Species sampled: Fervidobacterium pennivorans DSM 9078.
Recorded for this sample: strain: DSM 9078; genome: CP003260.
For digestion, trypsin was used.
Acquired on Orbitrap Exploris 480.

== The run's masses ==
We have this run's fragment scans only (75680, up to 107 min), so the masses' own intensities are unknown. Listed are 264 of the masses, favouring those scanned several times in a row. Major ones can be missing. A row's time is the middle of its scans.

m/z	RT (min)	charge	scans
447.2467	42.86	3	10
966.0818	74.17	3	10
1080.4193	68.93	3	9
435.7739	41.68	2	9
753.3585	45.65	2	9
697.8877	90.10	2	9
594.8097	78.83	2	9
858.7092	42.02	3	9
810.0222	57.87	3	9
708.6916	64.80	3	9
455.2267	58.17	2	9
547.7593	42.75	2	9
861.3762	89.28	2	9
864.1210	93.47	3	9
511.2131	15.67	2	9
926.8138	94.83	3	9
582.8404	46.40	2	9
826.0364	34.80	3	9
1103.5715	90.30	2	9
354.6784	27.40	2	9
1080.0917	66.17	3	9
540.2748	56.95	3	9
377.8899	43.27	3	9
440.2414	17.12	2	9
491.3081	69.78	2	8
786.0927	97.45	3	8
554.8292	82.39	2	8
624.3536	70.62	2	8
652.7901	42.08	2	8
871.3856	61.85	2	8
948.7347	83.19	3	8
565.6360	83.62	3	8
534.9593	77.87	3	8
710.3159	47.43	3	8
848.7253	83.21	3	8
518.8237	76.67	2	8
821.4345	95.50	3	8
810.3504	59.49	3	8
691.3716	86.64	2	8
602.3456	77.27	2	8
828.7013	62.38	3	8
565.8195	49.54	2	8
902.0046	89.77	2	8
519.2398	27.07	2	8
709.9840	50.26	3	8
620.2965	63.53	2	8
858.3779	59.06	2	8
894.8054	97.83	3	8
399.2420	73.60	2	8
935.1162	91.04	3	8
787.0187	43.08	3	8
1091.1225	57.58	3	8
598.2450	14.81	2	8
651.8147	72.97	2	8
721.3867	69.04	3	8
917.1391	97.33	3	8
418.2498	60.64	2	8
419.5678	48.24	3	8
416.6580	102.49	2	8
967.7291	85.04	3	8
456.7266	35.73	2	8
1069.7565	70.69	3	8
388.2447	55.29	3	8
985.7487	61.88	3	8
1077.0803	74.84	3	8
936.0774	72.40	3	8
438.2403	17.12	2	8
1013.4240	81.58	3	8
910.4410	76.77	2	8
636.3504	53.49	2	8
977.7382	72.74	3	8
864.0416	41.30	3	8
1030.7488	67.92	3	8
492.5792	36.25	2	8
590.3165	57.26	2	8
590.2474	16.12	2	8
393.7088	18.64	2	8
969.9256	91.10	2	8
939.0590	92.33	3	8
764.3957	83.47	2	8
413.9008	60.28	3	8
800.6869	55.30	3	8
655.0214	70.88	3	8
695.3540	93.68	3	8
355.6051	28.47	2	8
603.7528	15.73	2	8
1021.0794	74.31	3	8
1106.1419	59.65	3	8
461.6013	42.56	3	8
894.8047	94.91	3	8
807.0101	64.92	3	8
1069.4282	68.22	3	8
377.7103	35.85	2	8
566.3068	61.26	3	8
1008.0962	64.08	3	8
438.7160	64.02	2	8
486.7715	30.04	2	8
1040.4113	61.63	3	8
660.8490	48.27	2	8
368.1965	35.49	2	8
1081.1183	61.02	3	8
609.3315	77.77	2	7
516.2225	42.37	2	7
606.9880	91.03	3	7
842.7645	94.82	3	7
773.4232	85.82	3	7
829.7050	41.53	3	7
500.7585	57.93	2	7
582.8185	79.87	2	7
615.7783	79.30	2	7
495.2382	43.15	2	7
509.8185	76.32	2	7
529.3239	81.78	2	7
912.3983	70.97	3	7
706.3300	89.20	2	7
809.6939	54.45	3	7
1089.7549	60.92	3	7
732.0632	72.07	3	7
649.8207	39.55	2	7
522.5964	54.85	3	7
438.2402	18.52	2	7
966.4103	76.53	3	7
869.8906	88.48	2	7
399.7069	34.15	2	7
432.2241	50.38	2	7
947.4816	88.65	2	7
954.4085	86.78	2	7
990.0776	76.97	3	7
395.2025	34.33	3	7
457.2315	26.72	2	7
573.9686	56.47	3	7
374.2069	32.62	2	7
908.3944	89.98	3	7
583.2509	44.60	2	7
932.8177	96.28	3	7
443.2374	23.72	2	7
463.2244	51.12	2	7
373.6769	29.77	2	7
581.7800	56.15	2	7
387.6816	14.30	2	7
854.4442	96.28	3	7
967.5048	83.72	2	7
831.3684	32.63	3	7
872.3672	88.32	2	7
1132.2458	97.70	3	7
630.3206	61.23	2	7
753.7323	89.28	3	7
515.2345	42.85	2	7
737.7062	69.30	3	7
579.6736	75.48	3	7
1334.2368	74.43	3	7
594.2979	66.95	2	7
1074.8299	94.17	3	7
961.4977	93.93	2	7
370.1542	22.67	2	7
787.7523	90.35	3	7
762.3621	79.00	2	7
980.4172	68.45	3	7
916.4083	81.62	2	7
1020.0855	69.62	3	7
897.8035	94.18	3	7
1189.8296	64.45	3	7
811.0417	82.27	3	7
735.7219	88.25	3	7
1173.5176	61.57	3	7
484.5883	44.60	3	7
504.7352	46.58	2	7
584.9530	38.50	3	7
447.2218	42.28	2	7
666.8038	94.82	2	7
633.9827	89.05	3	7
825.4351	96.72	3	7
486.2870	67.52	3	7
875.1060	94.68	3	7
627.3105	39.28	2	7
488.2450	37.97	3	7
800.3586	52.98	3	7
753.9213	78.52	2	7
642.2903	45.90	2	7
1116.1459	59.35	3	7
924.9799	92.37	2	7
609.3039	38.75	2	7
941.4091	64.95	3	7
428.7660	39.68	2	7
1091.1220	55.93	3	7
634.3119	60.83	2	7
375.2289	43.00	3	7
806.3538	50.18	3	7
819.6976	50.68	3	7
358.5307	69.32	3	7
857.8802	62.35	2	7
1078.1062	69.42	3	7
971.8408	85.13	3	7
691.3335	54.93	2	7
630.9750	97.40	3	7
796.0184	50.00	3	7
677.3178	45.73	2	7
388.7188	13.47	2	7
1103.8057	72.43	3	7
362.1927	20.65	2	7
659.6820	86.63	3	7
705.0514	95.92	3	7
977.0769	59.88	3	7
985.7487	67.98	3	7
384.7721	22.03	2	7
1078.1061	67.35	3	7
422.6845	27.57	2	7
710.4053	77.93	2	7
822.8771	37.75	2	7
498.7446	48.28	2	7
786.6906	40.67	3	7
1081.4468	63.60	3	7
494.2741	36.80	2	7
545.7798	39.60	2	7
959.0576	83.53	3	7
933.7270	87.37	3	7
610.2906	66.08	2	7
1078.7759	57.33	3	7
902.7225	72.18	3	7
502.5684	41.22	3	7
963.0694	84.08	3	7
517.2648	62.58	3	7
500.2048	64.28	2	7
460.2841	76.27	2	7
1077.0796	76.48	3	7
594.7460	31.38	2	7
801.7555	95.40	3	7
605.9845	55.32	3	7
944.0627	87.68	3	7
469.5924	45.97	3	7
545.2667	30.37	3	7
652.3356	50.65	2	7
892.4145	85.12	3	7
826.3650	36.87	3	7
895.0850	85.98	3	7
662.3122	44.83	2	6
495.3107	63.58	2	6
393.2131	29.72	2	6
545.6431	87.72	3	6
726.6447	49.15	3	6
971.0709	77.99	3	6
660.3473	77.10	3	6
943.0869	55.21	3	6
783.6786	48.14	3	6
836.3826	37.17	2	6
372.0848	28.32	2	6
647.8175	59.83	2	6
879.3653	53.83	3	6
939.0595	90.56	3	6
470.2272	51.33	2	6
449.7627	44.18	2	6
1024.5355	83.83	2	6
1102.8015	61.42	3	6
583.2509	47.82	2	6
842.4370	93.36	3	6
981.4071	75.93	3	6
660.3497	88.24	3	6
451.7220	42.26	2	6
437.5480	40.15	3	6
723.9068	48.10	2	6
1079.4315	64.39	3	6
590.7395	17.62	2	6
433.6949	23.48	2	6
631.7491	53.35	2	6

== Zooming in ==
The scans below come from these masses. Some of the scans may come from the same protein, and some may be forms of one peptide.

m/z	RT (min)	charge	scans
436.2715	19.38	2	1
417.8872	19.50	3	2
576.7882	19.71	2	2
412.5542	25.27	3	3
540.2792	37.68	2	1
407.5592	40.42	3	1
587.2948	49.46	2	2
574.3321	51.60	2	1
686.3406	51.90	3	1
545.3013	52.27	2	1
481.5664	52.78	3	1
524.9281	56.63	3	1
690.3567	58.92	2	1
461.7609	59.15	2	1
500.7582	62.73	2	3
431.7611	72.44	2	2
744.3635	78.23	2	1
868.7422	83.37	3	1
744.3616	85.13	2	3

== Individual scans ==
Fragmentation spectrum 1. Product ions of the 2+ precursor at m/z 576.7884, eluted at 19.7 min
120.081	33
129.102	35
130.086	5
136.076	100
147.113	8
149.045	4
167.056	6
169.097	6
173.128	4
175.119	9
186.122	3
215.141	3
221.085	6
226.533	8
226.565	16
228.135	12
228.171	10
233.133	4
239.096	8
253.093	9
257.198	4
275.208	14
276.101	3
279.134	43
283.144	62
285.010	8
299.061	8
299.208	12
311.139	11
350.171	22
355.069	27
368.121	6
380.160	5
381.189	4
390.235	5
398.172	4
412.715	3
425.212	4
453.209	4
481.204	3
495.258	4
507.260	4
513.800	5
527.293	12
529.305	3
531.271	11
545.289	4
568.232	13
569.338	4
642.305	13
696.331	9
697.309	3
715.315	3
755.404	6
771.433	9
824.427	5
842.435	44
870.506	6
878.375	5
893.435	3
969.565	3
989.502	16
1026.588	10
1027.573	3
Interpreted peaks: immonium Y = 136.076; a2 = 283.144; y7 = 842.435; y1-H2O = 129.102; immonium F = 120.081; y8 = 989.502; y2 = 275.208; y4 = 527.293; b2 = 311.139; int(DH) = 253.093; y1 = 147.113; y6 = 755.404; int(DHD) = 368.121; b7 = 878.375; y7-H2O = 824.427; y3 = 390.235; y1-NH3 = 130.086; b3-H2O = 380.160; b3 = 398.172; int(HDK) = 381.189; y2-H2O = 257.198; int(SIDH) = 453.209; y8++ = 495.258; int(IDHD) = 481.204; y7-H2O++ = 412.715
Ranked matches:
- YFSIDHDKK: 0.99

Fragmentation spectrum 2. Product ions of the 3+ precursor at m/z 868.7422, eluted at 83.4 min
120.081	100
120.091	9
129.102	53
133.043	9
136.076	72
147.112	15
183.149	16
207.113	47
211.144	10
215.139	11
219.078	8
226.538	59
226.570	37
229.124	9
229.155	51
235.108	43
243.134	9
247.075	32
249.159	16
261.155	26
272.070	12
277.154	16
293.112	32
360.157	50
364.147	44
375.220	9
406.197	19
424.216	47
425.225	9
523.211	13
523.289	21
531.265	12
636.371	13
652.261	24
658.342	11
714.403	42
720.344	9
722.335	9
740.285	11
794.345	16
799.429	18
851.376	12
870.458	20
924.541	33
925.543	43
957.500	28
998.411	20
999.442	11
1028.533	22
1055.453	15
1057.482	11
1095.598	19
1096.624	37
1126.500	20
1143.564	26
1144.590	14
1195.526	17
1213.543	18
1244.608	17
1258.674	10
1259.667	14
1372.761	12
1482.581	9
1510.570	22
Interpreted peaks: immonium F = 120.081; immonium Y = 136.076; y1-H2O = 129.102; y3 = 424.216; y8 = 957.500; y2 = 261.155; y10 = 1143.564; y9 = 1028.533; y4 = 523.289; b10 = 1126.500; y7 = 870.458; b11 = 1213.543; y6 = 799.429; y11 = 1244.608; b11-H2O = 1195.526; b6 = 794.345; b9 = 1055.453; y1 = 147.112; y5 = 636.371; b4-NH3 = 531.265; b7 = 851.376; b13-H2O++ = 722.335
Ranked matches:
- KYQQMDGFGASFTDASAYLVYNK: 0.99
Probable co-eluting peptide: AYELYGNPLPEIVEK, 2+, precursor 867.95. Ions: b2 = 235.108; b3 = 364.147; y3 = 375.220; y6 = 714.403; y8 = 924.541; y10 = 1095.598

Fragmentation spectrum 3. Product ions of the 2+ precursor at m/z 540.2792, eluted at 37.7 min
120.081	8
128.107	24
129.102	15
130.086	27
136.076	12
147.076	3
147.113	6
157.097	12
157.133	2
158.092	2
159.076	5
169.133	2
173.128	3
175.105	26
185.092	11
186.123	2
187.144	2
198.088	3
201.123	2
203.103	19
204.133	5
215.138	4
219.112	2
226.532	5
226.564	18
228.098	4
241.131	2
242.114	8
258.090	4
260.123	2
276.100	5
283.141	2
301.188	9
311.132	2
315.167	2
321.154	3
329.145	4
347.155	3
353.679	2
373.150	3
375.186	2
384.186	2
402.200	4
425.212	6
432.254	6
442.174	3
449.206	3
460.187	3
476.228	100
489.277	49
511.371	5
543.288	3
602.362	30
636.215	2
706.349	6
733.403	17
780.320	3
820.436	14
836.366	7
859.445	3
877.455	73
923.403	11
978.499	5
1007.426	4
Interpreted peaks: y9 = 877.455; y5 = 489.277; y6 = 602.362; a2 = 175.105; b2 = 203.103; y7 = 733.403; y8 = 820.436; b2-H2O = 185.092; b3-H2O = 242.114; y4 = 432.254; int(GSM) = 276.100; int(TG) = 159.076; y10 = 978.499; y8-NH3++ = 402.200; b4-H2O = 329.145; int(GSM-H2O) = 258.090; int(SL-CO) = 173.128; b4 = 347.155; y9-H2O = 859.445; b5-H2O = 460.187; int(SL) = 201.123; y1-NH3 = 158.092; int(IGGS) = 315.167; b3 = 260.123
Ranked matches:
- TTGSMIGGSLR: 0.99

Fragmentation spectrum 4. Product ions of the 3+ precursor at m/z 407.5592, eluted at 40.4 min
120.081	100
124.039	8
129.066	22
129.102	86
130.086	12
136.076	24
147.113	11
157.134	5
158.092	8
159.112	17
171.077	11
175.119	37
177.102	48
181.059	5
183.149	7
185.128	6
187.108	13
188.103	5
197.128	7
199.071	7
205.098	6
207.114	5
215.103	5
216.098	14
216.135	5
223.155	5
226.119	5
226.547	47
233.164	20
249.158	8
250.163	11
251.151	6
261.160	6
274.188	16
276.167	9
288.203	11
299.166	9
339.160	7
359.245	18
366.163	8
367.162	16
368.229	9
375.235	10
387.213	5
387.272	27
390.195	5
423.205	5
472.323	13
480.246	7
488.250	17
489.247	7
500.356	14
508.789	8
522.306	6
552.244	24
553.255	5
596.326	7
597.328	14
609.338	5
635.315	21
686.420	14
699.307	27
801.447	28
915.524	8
Interpreted peaks: immonium F = 120.081; a2 = 177.102; y1 = 175.119; y7 = 801.447; y3 = 387.272; y2 = 274.188; y4 = 500.356; y6 = 686.420; y9++ = 508.789; y1-NH3 = 158.092; b2 = 205.098
Ranked matches:
- GFSKDGELLVR: 0.99

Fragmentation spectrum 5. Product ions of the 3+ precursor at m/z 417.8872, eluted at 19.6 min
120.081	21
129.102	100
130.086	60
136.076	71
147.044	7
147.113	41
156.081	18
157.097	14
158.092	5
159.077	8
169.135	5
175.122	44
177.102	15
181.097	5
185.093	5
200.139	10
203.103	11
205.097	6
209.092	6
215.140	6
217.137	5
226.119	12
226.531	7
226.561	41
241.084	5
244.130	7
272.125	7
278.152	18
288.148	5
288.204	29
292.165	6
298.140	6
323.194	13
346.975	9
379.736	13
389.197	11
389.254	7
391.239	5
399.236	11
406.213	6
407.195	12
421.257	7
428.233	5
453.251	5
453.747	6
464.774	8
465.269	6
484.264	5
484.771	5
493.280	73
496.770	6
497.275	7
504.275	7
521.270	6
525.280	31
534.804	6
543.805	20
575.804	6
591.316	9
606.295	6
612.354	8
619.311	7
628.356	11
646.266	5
Interpreted peaks: y10-CH4SO++ = 493.280; y1 = 175.122; y10++ = 525.280; y11-CH4SO++ = 543.805; y7++ = 379.736; y6++ = 323.194; y6-NH3 = 628.356; b2 = 203.103; y9-CH4SO++ = 464.774; y8-CH4SO++ = 421.257; y9++ M+1 = 497.275; y9++ = 496.770; y11++ = 575.804; y1-NH3 = 158.092; y8++ = 453.251; b2-H2O = 185.093
Ranked matches:
- TTGSM[Oxidation]IGGSLRR: 0.99

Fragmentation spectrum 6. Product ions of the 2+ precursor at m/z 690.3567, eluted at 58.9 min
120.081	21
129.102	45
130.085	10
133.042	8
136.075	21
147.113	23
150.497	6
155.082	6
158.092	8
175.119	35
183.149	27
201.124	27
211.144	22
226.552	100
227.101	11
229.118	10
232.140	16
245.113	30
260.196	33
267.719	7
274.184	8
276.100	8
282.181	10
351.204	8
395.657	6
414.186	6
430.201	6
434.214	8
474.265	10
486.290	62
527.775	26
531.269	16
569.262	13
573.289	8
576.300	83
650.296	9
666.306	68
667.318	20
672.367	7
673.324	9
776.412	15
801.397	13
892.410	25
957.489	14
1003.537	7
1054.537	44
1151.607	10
Interpreted peaks: y11++ = 576.300; y4 = 486.290; y1-H2O = 129.102; y10 = 1054.537; y2 = 260.196; a2 = 201.124; y10++ = 527.775; y1 = 147.113; y9 = 957.489; y7 = 801.397; y1-NH3 = 130.085; b2 = 229.118; int(PPGV) = 351.204
Ranked matches:
- DLPPGVAEDPELK: 0.99

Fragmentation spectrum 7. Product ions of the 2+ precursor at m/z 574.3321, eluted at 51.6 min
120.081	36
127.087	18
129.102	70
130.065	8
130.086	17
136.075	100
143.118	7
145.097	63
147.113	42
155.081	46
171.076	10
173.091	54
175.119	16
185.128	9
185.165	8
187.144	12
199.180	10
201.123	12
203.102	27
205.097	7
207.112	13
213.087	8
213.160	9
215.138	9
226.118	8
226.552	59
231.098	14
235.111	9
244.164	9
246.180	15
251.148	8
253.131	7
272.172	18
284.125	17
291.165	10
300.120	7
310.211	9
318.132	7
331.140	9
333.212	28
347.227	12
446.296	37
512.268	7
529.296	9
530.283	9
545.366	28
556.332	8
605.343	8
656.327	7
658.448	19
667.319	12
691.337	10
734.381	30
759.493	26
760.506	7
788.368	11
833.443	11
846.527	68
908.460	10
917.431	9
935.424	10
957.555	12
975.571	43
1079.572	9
Interpreted peaks: y1-H2O = 129.102; y8 = 846.527; a2 = 145.097; b2 = 173.091; b2-H2O = 155.081; y9 = 975.571; y1 = 147.113; y4 = 446.296; y3 = 333.212; y5 = 545.366; int(TE-CO) = 203.102; y7 = 759.493; y6 = 658.448; y1-NH3 = 130.086; b3-H2O = 284.125; y2 = 246.180; int(TE) = 231.098; int(TL-CO) = 187.144; int(LS) = 201.123; y9-H2O = 957.555; int(TL) = 215.138; int(LV) = 213.160; int(LV-CO) = 185.165; int(TE-H2O) = 213.087; int(TES-H2O) = 300.120; int(TES) = 318.132
Ranked matches:
- ATESTLVLSVK: 0.99

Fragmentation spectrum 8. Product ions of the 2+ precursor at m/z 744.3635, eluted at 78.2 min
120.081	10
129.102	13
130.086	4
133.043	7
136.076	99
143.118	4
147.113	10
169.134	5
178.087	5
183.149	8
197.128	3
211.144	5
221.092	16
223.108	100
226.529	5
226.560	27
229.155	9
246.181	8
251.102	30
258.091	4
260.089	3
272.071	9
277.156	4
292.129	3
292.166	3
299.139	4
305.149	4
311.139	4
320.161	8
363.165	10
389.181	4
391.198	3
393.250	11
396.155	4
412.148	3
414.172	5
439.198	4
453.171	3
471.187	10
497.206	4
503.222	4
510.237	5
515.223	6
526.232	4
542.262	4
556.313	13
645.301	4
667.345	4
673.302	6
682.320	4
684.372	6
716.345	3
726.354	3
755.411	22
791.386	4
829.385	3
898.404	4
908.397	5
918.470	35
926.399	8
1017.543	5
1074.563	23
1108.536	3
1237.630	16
Interpreted peaks: a2 = 223.108; immonium Y = 136.076; y7 = 918.470; b2 = 251.102; y9 = 1074.563; y6 = 755.411; int(YG) = 221.092; y10 = 1237.630; y4 = 556.313; y1-H2O = 129.102; y3 = 393.250; int(YAQ) = 363.165; y1 = 147.113; b4 = 471.187; immonium F = 120.081; y2-NH3 = 229.155; y2 = 246.181; int(YGV) = 320.161; y5 = 684.372; y8 = 1017.543; int(AQYF) = 510.237; y1-NH3 = 130.086; int(QYF) = 439.198; int(YF) = 311.139; b3-H2O = 396.155; y5-NH3 = 667.345; int(YAQY) = 526.232; int(GVYA) = 391.198; int(QY) = 292.129
Ranked matches:
- SYYGVYAQYFVK: 0.99

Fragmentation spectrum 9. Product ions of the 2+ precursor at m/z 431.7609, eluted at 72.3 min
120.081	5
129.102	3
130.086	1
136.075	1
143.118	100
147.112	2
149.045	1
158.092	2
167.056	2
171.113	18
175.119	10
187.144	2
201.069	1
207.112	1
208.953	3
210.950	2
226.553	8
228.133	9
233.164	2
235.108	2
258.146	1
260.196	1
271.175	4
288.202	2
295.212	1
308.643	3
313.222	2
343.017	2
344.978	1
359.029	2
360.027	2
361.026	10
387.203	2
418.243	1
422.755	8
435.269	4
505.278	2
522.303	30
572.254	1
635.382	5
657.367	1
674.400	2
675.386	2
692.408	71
Interpreted peaks: a2 = 143.118; y6 = 692.408; y4 = 522.303; b2 = 171.113; y1 = 175.119; b3 = 228.133; parent-H2O++ = 422.755; y5 = 635.382; immonium F = 120.081; y2-NH3 = 271.175; y3 = 435.269; y6-NH3 = 675.386; int(SF) = 235.108; y1-NH3 = 158.092; y4-NH3 = 505.278; y6-H2O = 674.400; y2 = 288.202; y3-NH3 = 418.243; int(GIS) = 258.146; int(SF-CO) = 207.112
Ranked matches:
- GIGISFLR: 0.99

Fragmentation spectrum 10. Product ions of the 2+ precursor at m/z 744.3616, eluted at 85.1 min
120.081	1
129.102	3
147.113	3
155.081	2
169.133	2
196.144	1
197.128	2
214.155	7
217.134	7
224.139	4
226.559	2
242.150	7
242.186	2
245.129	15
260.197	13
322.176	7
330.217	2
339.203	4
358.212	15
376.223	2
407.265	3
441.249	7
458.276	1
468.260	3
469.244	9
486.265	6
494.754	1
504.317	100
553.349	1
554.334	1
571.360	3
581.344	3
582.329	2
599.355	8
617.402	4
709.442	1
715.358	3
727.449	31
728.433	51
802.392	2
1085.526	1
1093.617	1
Interpreted peaks: b2 = 245.129; a2 = 217.134; y1-H2O = 129.102; y6 = 715.358; y1 = 147.113; y7 = 802.392; y9 = 1085.526
Ranked matches:
- IMASPWSPPGWMK: 0.90

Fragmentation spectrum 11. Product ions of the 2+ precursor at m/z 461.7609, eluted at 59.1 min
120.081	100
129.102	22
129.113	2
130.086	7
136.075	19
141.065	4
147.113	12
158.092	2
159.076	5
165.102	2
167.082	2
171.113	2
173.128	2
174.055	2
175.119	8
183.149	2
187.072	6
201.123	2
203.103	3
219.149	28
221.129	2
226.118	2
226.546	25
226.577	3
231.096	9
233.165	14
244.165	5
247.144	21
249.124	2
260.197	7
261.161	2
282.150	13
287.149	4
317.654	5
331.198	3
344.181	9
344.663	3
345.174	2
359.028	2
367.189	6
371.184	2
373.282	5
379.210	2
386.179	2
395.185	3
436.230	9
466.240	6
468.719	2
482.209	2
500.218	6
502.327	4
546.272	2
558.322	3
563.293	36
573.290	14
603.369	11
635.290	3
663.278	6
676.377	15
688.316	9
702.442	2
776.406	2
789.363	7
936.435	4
Interpreted peaks: immonium F = 120.081; y5 = 563.293; a2 = 219.149; b2 = 247.144; immonium Y = 136.075; y6 = 676.377; y5++ = 282.150; y1 = 175.119; y4 = 466.240; y5-NH3 = 546.272; int(PGA) = 226.118; y1-NH3 = 158.092; immonium R = 129.113
Ranked matches:
- FVLPGAYR: 0.90

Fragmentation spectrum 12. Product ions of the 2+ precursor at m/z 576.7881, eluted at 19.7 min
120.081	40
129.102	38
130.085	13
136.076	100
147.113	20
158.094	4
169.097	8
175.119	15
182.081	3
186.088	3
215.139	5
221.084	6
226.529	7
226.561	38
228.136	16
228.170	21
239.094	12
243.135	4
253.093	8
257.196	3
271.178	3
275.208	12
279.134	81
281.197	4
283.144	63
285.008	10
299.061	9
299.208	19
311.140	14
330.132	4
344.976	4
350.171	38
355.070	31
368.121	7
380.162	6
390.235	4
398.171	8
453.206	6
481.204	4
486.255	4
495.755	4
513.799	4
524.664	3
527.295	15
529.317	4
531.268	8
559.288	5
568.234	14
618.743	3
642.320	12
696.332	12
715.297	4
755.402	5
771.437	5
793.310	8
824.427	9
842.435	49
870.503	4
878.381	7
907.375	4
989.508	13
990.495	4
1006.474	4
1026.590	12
The same precursor as scan 1 and at about the same time. Shared peaks include scan 1's b3, y1, y2, y3, y4, y6, y7 and y8.
Interpreted peaks: immonium Y = 136.076; a2 = 283.144; y7 = 842.435; immonium F = 120.081; y1-H2O = 129.102; y1 = 147.113; y4 = 527.295; b2 = 311.140; y8 = 989.508; y1-NH3 = 130.085; y5 = 642.320; y2 = 275.208; y7-H2O = 824.427; b3 = 398.171; int(DH) = 253.093; int(DHD) = 368.121; int(SIDH) = 453.206; b3-H2O = 380.162; y6 = 755.402; y8-H2O++ = 486.255; y3 = 390.235; b8 = 1006.474; int(IDHD) = 481.204; y2-H2O = 257.196
Ranked matches:
- YFSIDHDKK: 0.99

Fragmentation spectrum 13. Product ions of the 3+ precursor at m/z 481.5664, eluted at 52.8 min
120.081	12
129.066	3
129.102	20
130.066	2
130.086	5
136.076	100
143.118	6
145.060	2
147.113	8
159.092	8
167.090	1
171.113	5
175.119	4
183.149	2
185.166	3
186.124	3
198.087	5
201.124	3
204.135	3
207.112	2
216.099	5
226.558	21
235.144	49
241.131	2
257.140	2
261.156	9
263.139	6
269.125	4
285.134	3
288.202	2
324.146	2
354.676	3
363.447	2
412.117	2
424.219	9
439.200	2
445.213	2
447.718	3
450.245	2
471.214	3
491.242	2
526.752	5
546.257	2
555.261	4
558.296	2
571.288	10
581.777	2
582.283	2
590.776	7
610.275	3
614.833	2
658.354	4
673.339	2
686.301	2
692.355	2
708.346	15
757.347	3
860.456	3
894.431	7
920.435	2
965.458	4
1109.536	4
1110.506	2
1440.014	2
Interpreted peaks: immonium Y = 136.076; a2 = 235.144; y1-H2O = 129.102; y6 = 708.346; immonium F = 120.081; y5 = 571.288; y3 = 261.156; y4 = 424.219; immonium W = 159.092; y1 = 147.113; y11++ = 590.776; y7 = 894.431; int(VA-CO) = 143.118; b2 = 263.139; int(AGS-H2O) = 198.087; int(AGS) = 216.099; y1-NH3 = 130.086; y9++ = 526.752; int(VA) = 171.113; y8 = 965.458; y10++ = 555.261; y6++ = 354.676; int(HF) = 285.134; y7++ = 447.718; int(AG) = 129.066; y2 = 204.135; y2-H2O = 186.124; int(WHF) = 471.214; y11-H2O++ M+1 = 582.283; int(WH) = 324.146; y10-H2O++ = 546.257; int(HF-CO) = 257.140; y11-H2O++ = 581.777; y7-NH3++ = 439.200; int(GS) = 145.060
Ranked matches:
- YVAGSAWHFYGGK: 0.99

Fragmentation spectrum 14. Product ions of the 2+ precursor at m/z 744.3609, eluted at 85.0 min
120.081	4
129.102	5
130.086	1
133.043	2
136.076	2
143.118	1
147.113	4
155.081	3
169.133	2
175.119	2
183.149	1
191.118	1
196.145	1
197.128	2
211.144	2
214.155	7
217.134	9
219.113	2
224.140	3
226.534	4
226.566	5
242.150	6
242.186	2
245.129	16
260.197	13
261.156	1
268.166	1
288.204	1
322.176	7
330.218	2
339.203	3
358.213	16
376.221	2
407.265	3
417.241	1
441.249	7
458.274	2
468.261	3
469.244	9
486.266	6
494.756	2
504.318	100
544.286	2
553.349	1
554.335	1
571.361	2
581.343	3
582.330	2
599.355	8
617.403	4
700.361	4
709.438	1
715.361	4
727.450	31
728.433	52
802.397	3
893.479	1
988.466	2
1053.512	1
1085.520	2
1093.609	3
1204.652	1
The same precursor as scan 10 and at about the same time. Recurring here: scan 10's b2, y1, y6, y7 and y9.
Interpreted peaks: b2 = 245.129; a2 = 217.134; y1-H2O = 129.102; y6 = 715.361; y1 = 147.113; y7 = 802.397; y9 = 1085.520; y8 = 988.466; y1-NH3 = 130.086
Ranked matches:
- IMASPWSPPGWMK: 0.90

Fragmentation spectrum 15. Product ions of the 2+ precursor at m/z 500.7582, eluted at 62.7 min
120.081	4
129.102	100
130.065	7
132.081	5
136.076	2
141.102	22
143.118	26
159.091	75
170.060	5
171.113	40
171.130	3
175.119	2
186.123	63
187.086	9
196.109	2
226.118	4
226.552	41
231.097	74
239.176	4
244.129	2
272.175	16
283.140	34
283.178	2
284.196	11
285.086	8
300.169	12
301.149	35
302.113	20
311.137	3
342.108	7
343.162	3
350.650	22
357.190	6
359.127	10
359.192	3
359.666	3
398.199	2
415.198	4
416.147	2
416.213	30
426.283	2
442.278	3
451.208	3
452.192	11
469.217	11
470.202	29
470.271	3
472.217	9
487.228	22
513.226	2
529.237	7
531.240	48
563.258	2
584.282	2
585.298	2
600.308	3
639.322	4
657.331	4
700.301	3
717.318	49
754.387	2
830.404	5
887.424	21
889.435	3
Interpreted peaks: none made
Ranked matches: unknown

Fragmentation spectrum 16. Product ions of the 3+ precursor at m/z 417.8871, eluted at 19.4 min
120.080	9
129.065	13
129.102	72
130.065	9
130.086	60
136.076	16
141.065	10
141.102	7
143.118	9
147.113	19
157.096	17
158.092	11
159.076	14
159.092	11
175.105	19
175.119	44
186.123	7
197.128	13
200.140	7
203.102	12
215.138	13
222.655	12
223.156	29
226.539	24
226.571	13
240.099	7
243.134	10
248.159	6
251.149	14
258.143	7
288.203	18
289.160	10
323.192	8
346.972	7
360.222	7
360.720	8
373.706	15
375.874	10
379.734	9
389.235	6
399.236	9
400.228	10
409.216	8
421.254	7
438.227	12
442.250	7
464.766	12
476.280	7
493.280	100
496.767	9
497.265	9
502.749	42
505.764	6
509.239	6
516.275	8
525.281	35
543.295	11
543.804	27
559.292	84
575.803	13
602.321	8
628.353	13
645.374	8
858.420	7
The same precursor as scan 5 and at about the same time. Recurring here: scan 5's b2, y1, y6++, y7++, y9++, y10++ and y11++.
Interpreted peaks: y10-CH4SO++ = 493.280; y1 = 175.119; y10++ = 525.281; y11-CH4SO++ = 543.804; a2 = 175.105; y11++ = 575.803; y6-NH3 = 628.353; y9-CH4SO++ = 464.766; y3++ = 222.655; b2 = 203.102; y1-NH3 = 158.092; y7++ = 379.734; y9++ M+1 = 497.265; y9++ = 496.767; y10-H2O++ = 516.275; y6++ = 323.192; y6 = 645.374
Ranked matches:
- TTGSM[Oxidation]IGGSLRR: 0.99

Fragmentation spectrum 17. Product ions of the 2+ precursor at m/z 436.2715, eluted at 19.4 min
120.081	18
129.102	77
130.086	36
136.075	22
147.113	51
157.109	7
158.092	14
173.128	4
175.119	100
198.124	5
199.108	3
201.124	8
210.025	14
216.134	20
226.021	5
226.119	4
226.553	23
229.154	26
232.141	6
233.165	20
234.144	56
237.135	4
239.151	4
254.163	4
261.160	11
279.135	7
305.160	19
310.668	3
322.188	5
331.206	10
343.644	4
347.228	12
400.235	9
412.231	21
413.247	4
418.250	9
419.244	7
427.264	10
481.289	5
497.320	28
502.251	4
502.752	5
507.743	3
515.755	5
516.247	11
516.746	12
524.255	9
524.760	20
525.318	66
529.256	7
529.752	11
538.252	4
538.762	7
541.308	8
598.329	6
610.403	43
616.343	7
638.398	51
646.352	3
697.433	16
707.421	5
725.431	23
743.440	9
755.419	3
Interpreted peaks: y1-H2O = 129.102; b5 = 525.318; y2 = 234.144; b6 = 638.398; y1 = 147.113; a6 = 610.403; y1-NH3 = 130.086; a5 = 497.320; b7 = 725.431; b4 = 412.231; y2-H2O = 216.134; a7 = 697.433; y3 = 347.228; parent-H2O++ = 427.264; b7-H2O = 707.421
Ranked matches:
- RGPTILSK: 0.95

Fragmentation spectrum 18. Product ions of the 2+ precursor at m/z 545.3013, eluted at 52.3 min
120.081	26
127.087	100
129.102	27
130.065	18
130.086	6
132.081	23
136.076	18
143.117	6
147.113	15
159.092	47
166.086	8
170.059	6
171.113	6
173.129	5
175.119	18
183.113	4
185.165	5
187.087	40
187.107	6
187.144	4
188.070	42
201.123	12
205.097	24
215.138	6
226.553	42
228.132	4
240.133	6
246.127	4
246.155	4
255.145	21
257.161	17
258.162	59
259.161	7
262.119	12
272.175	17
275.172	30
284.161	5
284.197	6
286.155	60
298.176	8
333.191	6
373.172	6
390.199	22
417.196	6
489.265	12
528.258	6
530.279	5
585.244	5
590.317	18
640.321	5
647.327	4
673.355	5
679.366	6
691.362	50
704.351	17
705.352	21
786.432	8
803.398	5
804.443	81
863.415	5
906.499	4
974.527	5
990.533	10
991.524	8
Interpreted peaks: y7 = 804.443; b2 = 286.155; a2 = 258.162; y6 = 691.362; immonium W = 159.092; y2 = 275.172; y1-H2O = 129.102; y3 = 390.199; y5 = 590.317; y2-H2O = 257.161; y1 = 147.113; y4 = 489.265; y8 = 990.533; y7-H2O = 786.432; y1-NH3 = 130.086; int(TTVD) = 417.196; y3-NH3 = 373.172; y6-H2O = 673.355
Ranked matches:
- VWLTTVDQK: 0.99

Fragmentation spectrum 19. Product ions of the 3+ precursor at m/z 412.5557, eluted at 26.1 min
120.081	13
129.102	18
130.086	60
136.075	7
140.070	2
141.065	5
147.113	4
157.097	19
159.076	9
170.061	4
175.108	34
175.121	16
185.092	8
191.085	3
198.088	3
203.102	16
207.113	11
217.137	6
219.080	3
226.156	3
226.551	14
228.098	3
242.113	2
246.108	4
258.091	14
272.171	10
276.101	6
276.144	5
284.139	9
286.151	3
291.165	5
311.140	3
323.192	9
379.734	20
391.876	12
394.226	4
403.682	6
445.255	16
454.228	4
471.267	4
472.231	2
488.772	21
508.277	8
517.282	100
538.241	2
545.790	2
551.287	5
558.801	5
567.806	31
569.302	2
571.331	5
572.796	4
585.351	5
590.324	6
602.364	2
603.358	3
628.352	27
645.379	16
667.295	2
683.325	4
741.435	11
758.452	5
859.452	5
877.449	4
Against scan 16, the neutral mass is about 15.99 Da lighter. The peaks in common include scan 16's b2, y1, y6, y6++ and y7++. Shifted by that mass, divided by the ion's charge: scan 16's y9++ to 488.772, y10++ to 517.282, y11++ to 567.806.
Interpreted peaks: y10++ = 517.282; a2 = 175.108; y11++ = 567.806; y6-NH3 = 628.352; y9++ = 488.772; y7++ = 379.734; y6 = 645.379; y8++ = 445.255; y1 = 175.121; b2 = 203.102; int(GSM-H2O) = 258.091; y7-NH3 = 741.435; y6++ = 323.192; int(TG) = 159.076; y10-H2O++ = 508.277; b2-H2O = 185.092; int(GSM) = 276.101; y5-NH3 = 571.331; int(TG-H2O) = 141.065; y11-H2O++ = 558.801; int(TGS) = 246.108; int(SM) = 219.080; int(TGS-H2O) = 228.098; int(SM-CO) = 191.085; b3-H2O = 242.113
Ranked matches:
- TTGSMIGGSLRR: 0.99
Probable co-eluting peptide: WREPNPYSGK, 3+, precursor 411.87. Ions: y1 = 147.113; y3 = 291.165; y4 = 454.228; b3 = 472.231; b5 = 683.325

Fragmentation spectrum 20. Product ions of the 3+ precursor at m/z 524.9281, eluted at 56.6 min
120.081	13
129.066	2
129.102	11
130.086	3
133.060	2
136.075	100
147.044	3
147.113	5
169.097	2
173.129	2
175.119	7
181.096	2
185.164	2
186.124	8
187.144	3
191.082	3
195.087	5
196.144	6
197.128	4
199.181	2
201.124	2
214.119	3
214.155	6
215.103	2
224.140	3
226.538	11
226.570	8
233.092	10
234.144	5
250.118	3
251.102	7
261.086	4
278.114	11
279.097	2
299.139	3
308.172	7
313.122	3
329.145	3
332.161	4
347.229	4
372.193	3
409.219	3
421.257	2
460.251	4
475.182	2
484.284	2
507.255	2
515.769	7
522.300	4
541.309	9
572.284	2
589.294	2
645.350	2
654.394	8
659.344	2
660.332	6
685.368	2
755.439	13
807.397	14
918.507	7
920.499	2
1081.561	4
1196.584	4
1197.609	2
Interpreted peaks: immonium Y = 136.075; y7 = 755.439; y1-H2O = 129.102; b2 = 278.114; y5 = 541.309; y6 = 654.394; int(NV-CO) = 186.124; y8 = 918.507; int(DY-CO) = 251.102; int(LGH) = 308.172; y2 = 234.144; y1 = 147.113; int(GH) = 195.087; b2-NH3 = 261.086; y3 = 347.229; y10 = 1196.584; y9 = 1081.561; y1-NH3 = 130.086; a2 = 250.118; int(NVD) = 329.145; int(TLGH) = 409.219; int(NV) = 214.119; int(DY) = 279.097; y4 = 484.284; b4-NH3 = 475.182; int(VD) = 215.103; int(LGHI) = 421.257; int(IS) = 201.124; int(IS-CO) = 173.129
Ranked matches:
- YNVDYYTLGHISK: 0.99
Probable co-eluting peptide: QIFAELGDR, 2+, precursor 524.77. Ions: y1 = 175.119; y4 = 460.251; b5 = 589.294; y6 = 660.332; y7 = 807.397

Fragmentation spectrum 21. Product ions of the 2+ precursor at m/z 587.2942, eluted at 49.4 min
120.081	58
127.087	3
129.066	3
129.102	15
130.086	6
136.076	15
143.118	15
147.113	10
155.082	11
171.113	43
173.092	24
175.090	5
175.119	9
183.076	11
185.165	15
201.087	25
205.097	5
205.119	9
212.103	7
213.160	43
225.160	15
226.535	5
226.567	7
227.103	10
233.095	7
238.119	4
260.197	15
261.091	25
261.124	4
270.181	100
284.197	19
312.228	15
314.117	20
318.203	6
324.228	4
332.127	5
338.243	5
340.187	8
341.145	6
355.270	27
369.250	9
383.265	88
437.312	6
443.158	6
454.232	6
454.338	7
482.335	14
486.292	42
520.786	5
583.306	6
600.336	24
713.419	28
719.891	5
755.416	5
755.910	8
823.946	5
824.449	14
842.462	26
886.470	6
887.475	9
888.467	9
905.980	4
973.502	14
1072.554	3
Interpreted peaks: y4 = 486.292; y6 = 713.419; y7 = 842.462; b2 = 201.087; a2 = 173.092; y5 = 600.336; b3-H2O = 314.117; y1-H2O = 129.102; y2 = 260.197; y7-H2O = 824.449; y8 = 973.502; b2-H2O = 183.076; y1 = 147.113; int(PEL) = 340.187; y1-NH3 = 130.086; b4-H2O = 443.158; int(EINP) = 454.232; y5-NH3 = 583.306; int(NPE) = 341.145; b3 = 332.127
Ranked matches:
- EAMEINPELK: 0.99

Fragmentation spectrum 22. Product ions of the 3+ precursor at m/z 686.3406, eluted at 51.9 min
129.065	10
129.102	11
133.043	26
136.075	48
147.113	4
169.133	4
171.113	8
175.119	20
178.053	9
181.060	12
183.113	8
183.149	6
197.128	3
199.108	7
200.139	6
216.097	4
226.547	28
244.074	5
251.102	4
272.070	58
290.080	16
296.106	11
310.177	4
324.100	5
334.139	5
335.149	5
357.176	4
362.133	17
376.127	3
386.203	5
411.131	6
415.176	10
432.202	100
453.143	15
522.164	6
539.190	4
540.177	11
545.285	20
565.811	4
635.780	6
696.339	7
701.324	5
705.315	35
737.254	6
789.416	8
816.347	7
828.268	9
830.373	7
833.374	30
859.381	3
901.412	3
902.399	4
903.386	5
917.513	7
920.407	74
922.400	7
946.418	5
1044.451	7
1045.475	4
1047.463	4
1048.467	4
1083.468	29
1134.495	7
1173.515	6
Interpreted peaks: immonium Y = 136.075; y1-H2O = 129.102; y9 = 1134.495; a2 = 200.139; y7 = 946.418; y1 = 147.113; y8 M+1 = 1048.467; y2 = 310.177; y8 = 1047.463; y6 = 859.381
Ranked matches:
- QVDIKEPLSTSYQEEYK: 0.90

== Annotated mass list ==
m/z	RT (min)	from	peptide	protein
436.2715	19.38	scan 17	RGPTILSK	O-glycosyl hydrolase (H9UAQ0)
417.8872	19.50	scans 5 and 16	TTGSM[Oxidation]IGGSLRR	O-glycosyl hydrolase (H9UAQ0)
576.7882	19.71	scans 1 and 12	YFSIDHDKK	O-glycosyl hydrolase (H9UAQ0)
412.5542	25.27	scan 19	TTGSMIGGSLRR	O-glycosyl hydrolase (H9UAQ0)
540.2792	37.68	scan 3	TTGSMIGGSLR	O-glycosyl hydrolase (H9UAQ0)
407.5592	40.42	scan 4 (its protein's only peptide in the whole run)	GFSKDGELLVR	PilZ domain-containing protein (H9U9Y6) (rests on one peptide)
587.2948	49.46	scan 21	EAMEINPELK	O-glycosyl hydrolase (H9UAQ0)
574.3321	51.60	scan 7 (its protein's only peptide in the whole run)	ATESTLVLSVK	ABC-type multidrug transport system, ATPase component (H9UBQ8) (rests on one peptide)
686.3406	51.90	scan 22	QVDIKEPLSTSYQEEYK	O-glycosyl hydrolase (H9UAQ0)
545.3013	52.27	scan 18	VWLTTVDQK	O-glycosyl hydrolase (H9UAQ0)
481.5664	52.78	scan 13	YVAGSAWHFYGGK	O-glycosyl hydrolase (H9UAQ0)
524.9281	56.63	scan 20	YNVDYYTLGHISK	O-glycosyl hydrolase (H9UAQ0)
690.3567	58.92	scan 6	DLPPGVAEDPELK	O-glycosyl hydrolase (H9UAQ0)
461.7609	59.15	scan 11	FVLPGAYR	O-glycosyl hydrolase (H9UAQ0)
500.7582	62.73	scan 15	unassigned	-
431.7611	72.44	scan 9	GIGISFLR	O-glycosyl hydrolase (H9UAQ0)
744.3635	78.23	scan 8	SYYGVYAQYFVK	O-glycosyl hydrolase (H9UAQ0)
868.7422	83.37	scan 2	KYQQMDGFGASFTDASAYLVYNK	O-glycosyl hydrolase (H9UAQ0)
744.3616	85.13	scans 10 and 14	IMASPWSPPGWMK	O-glycosyl hydrolase (H9UAQ0)

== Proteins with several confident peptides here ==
- Scans 1, 2, 3, 5, 6, 8, 9, 10, 11, 12, 13, 14, 16, 17, 18, 19, 20, 21 and 22: 15 peptides of O-glycosyl hydrolase (Ferpe_0453, H9UAQ0). These scans cover residues 52-60, 65-81, 89-111, 130-137, 154-175, 183-229, 313-325, 388-395 and 413-433 of its 495 residues.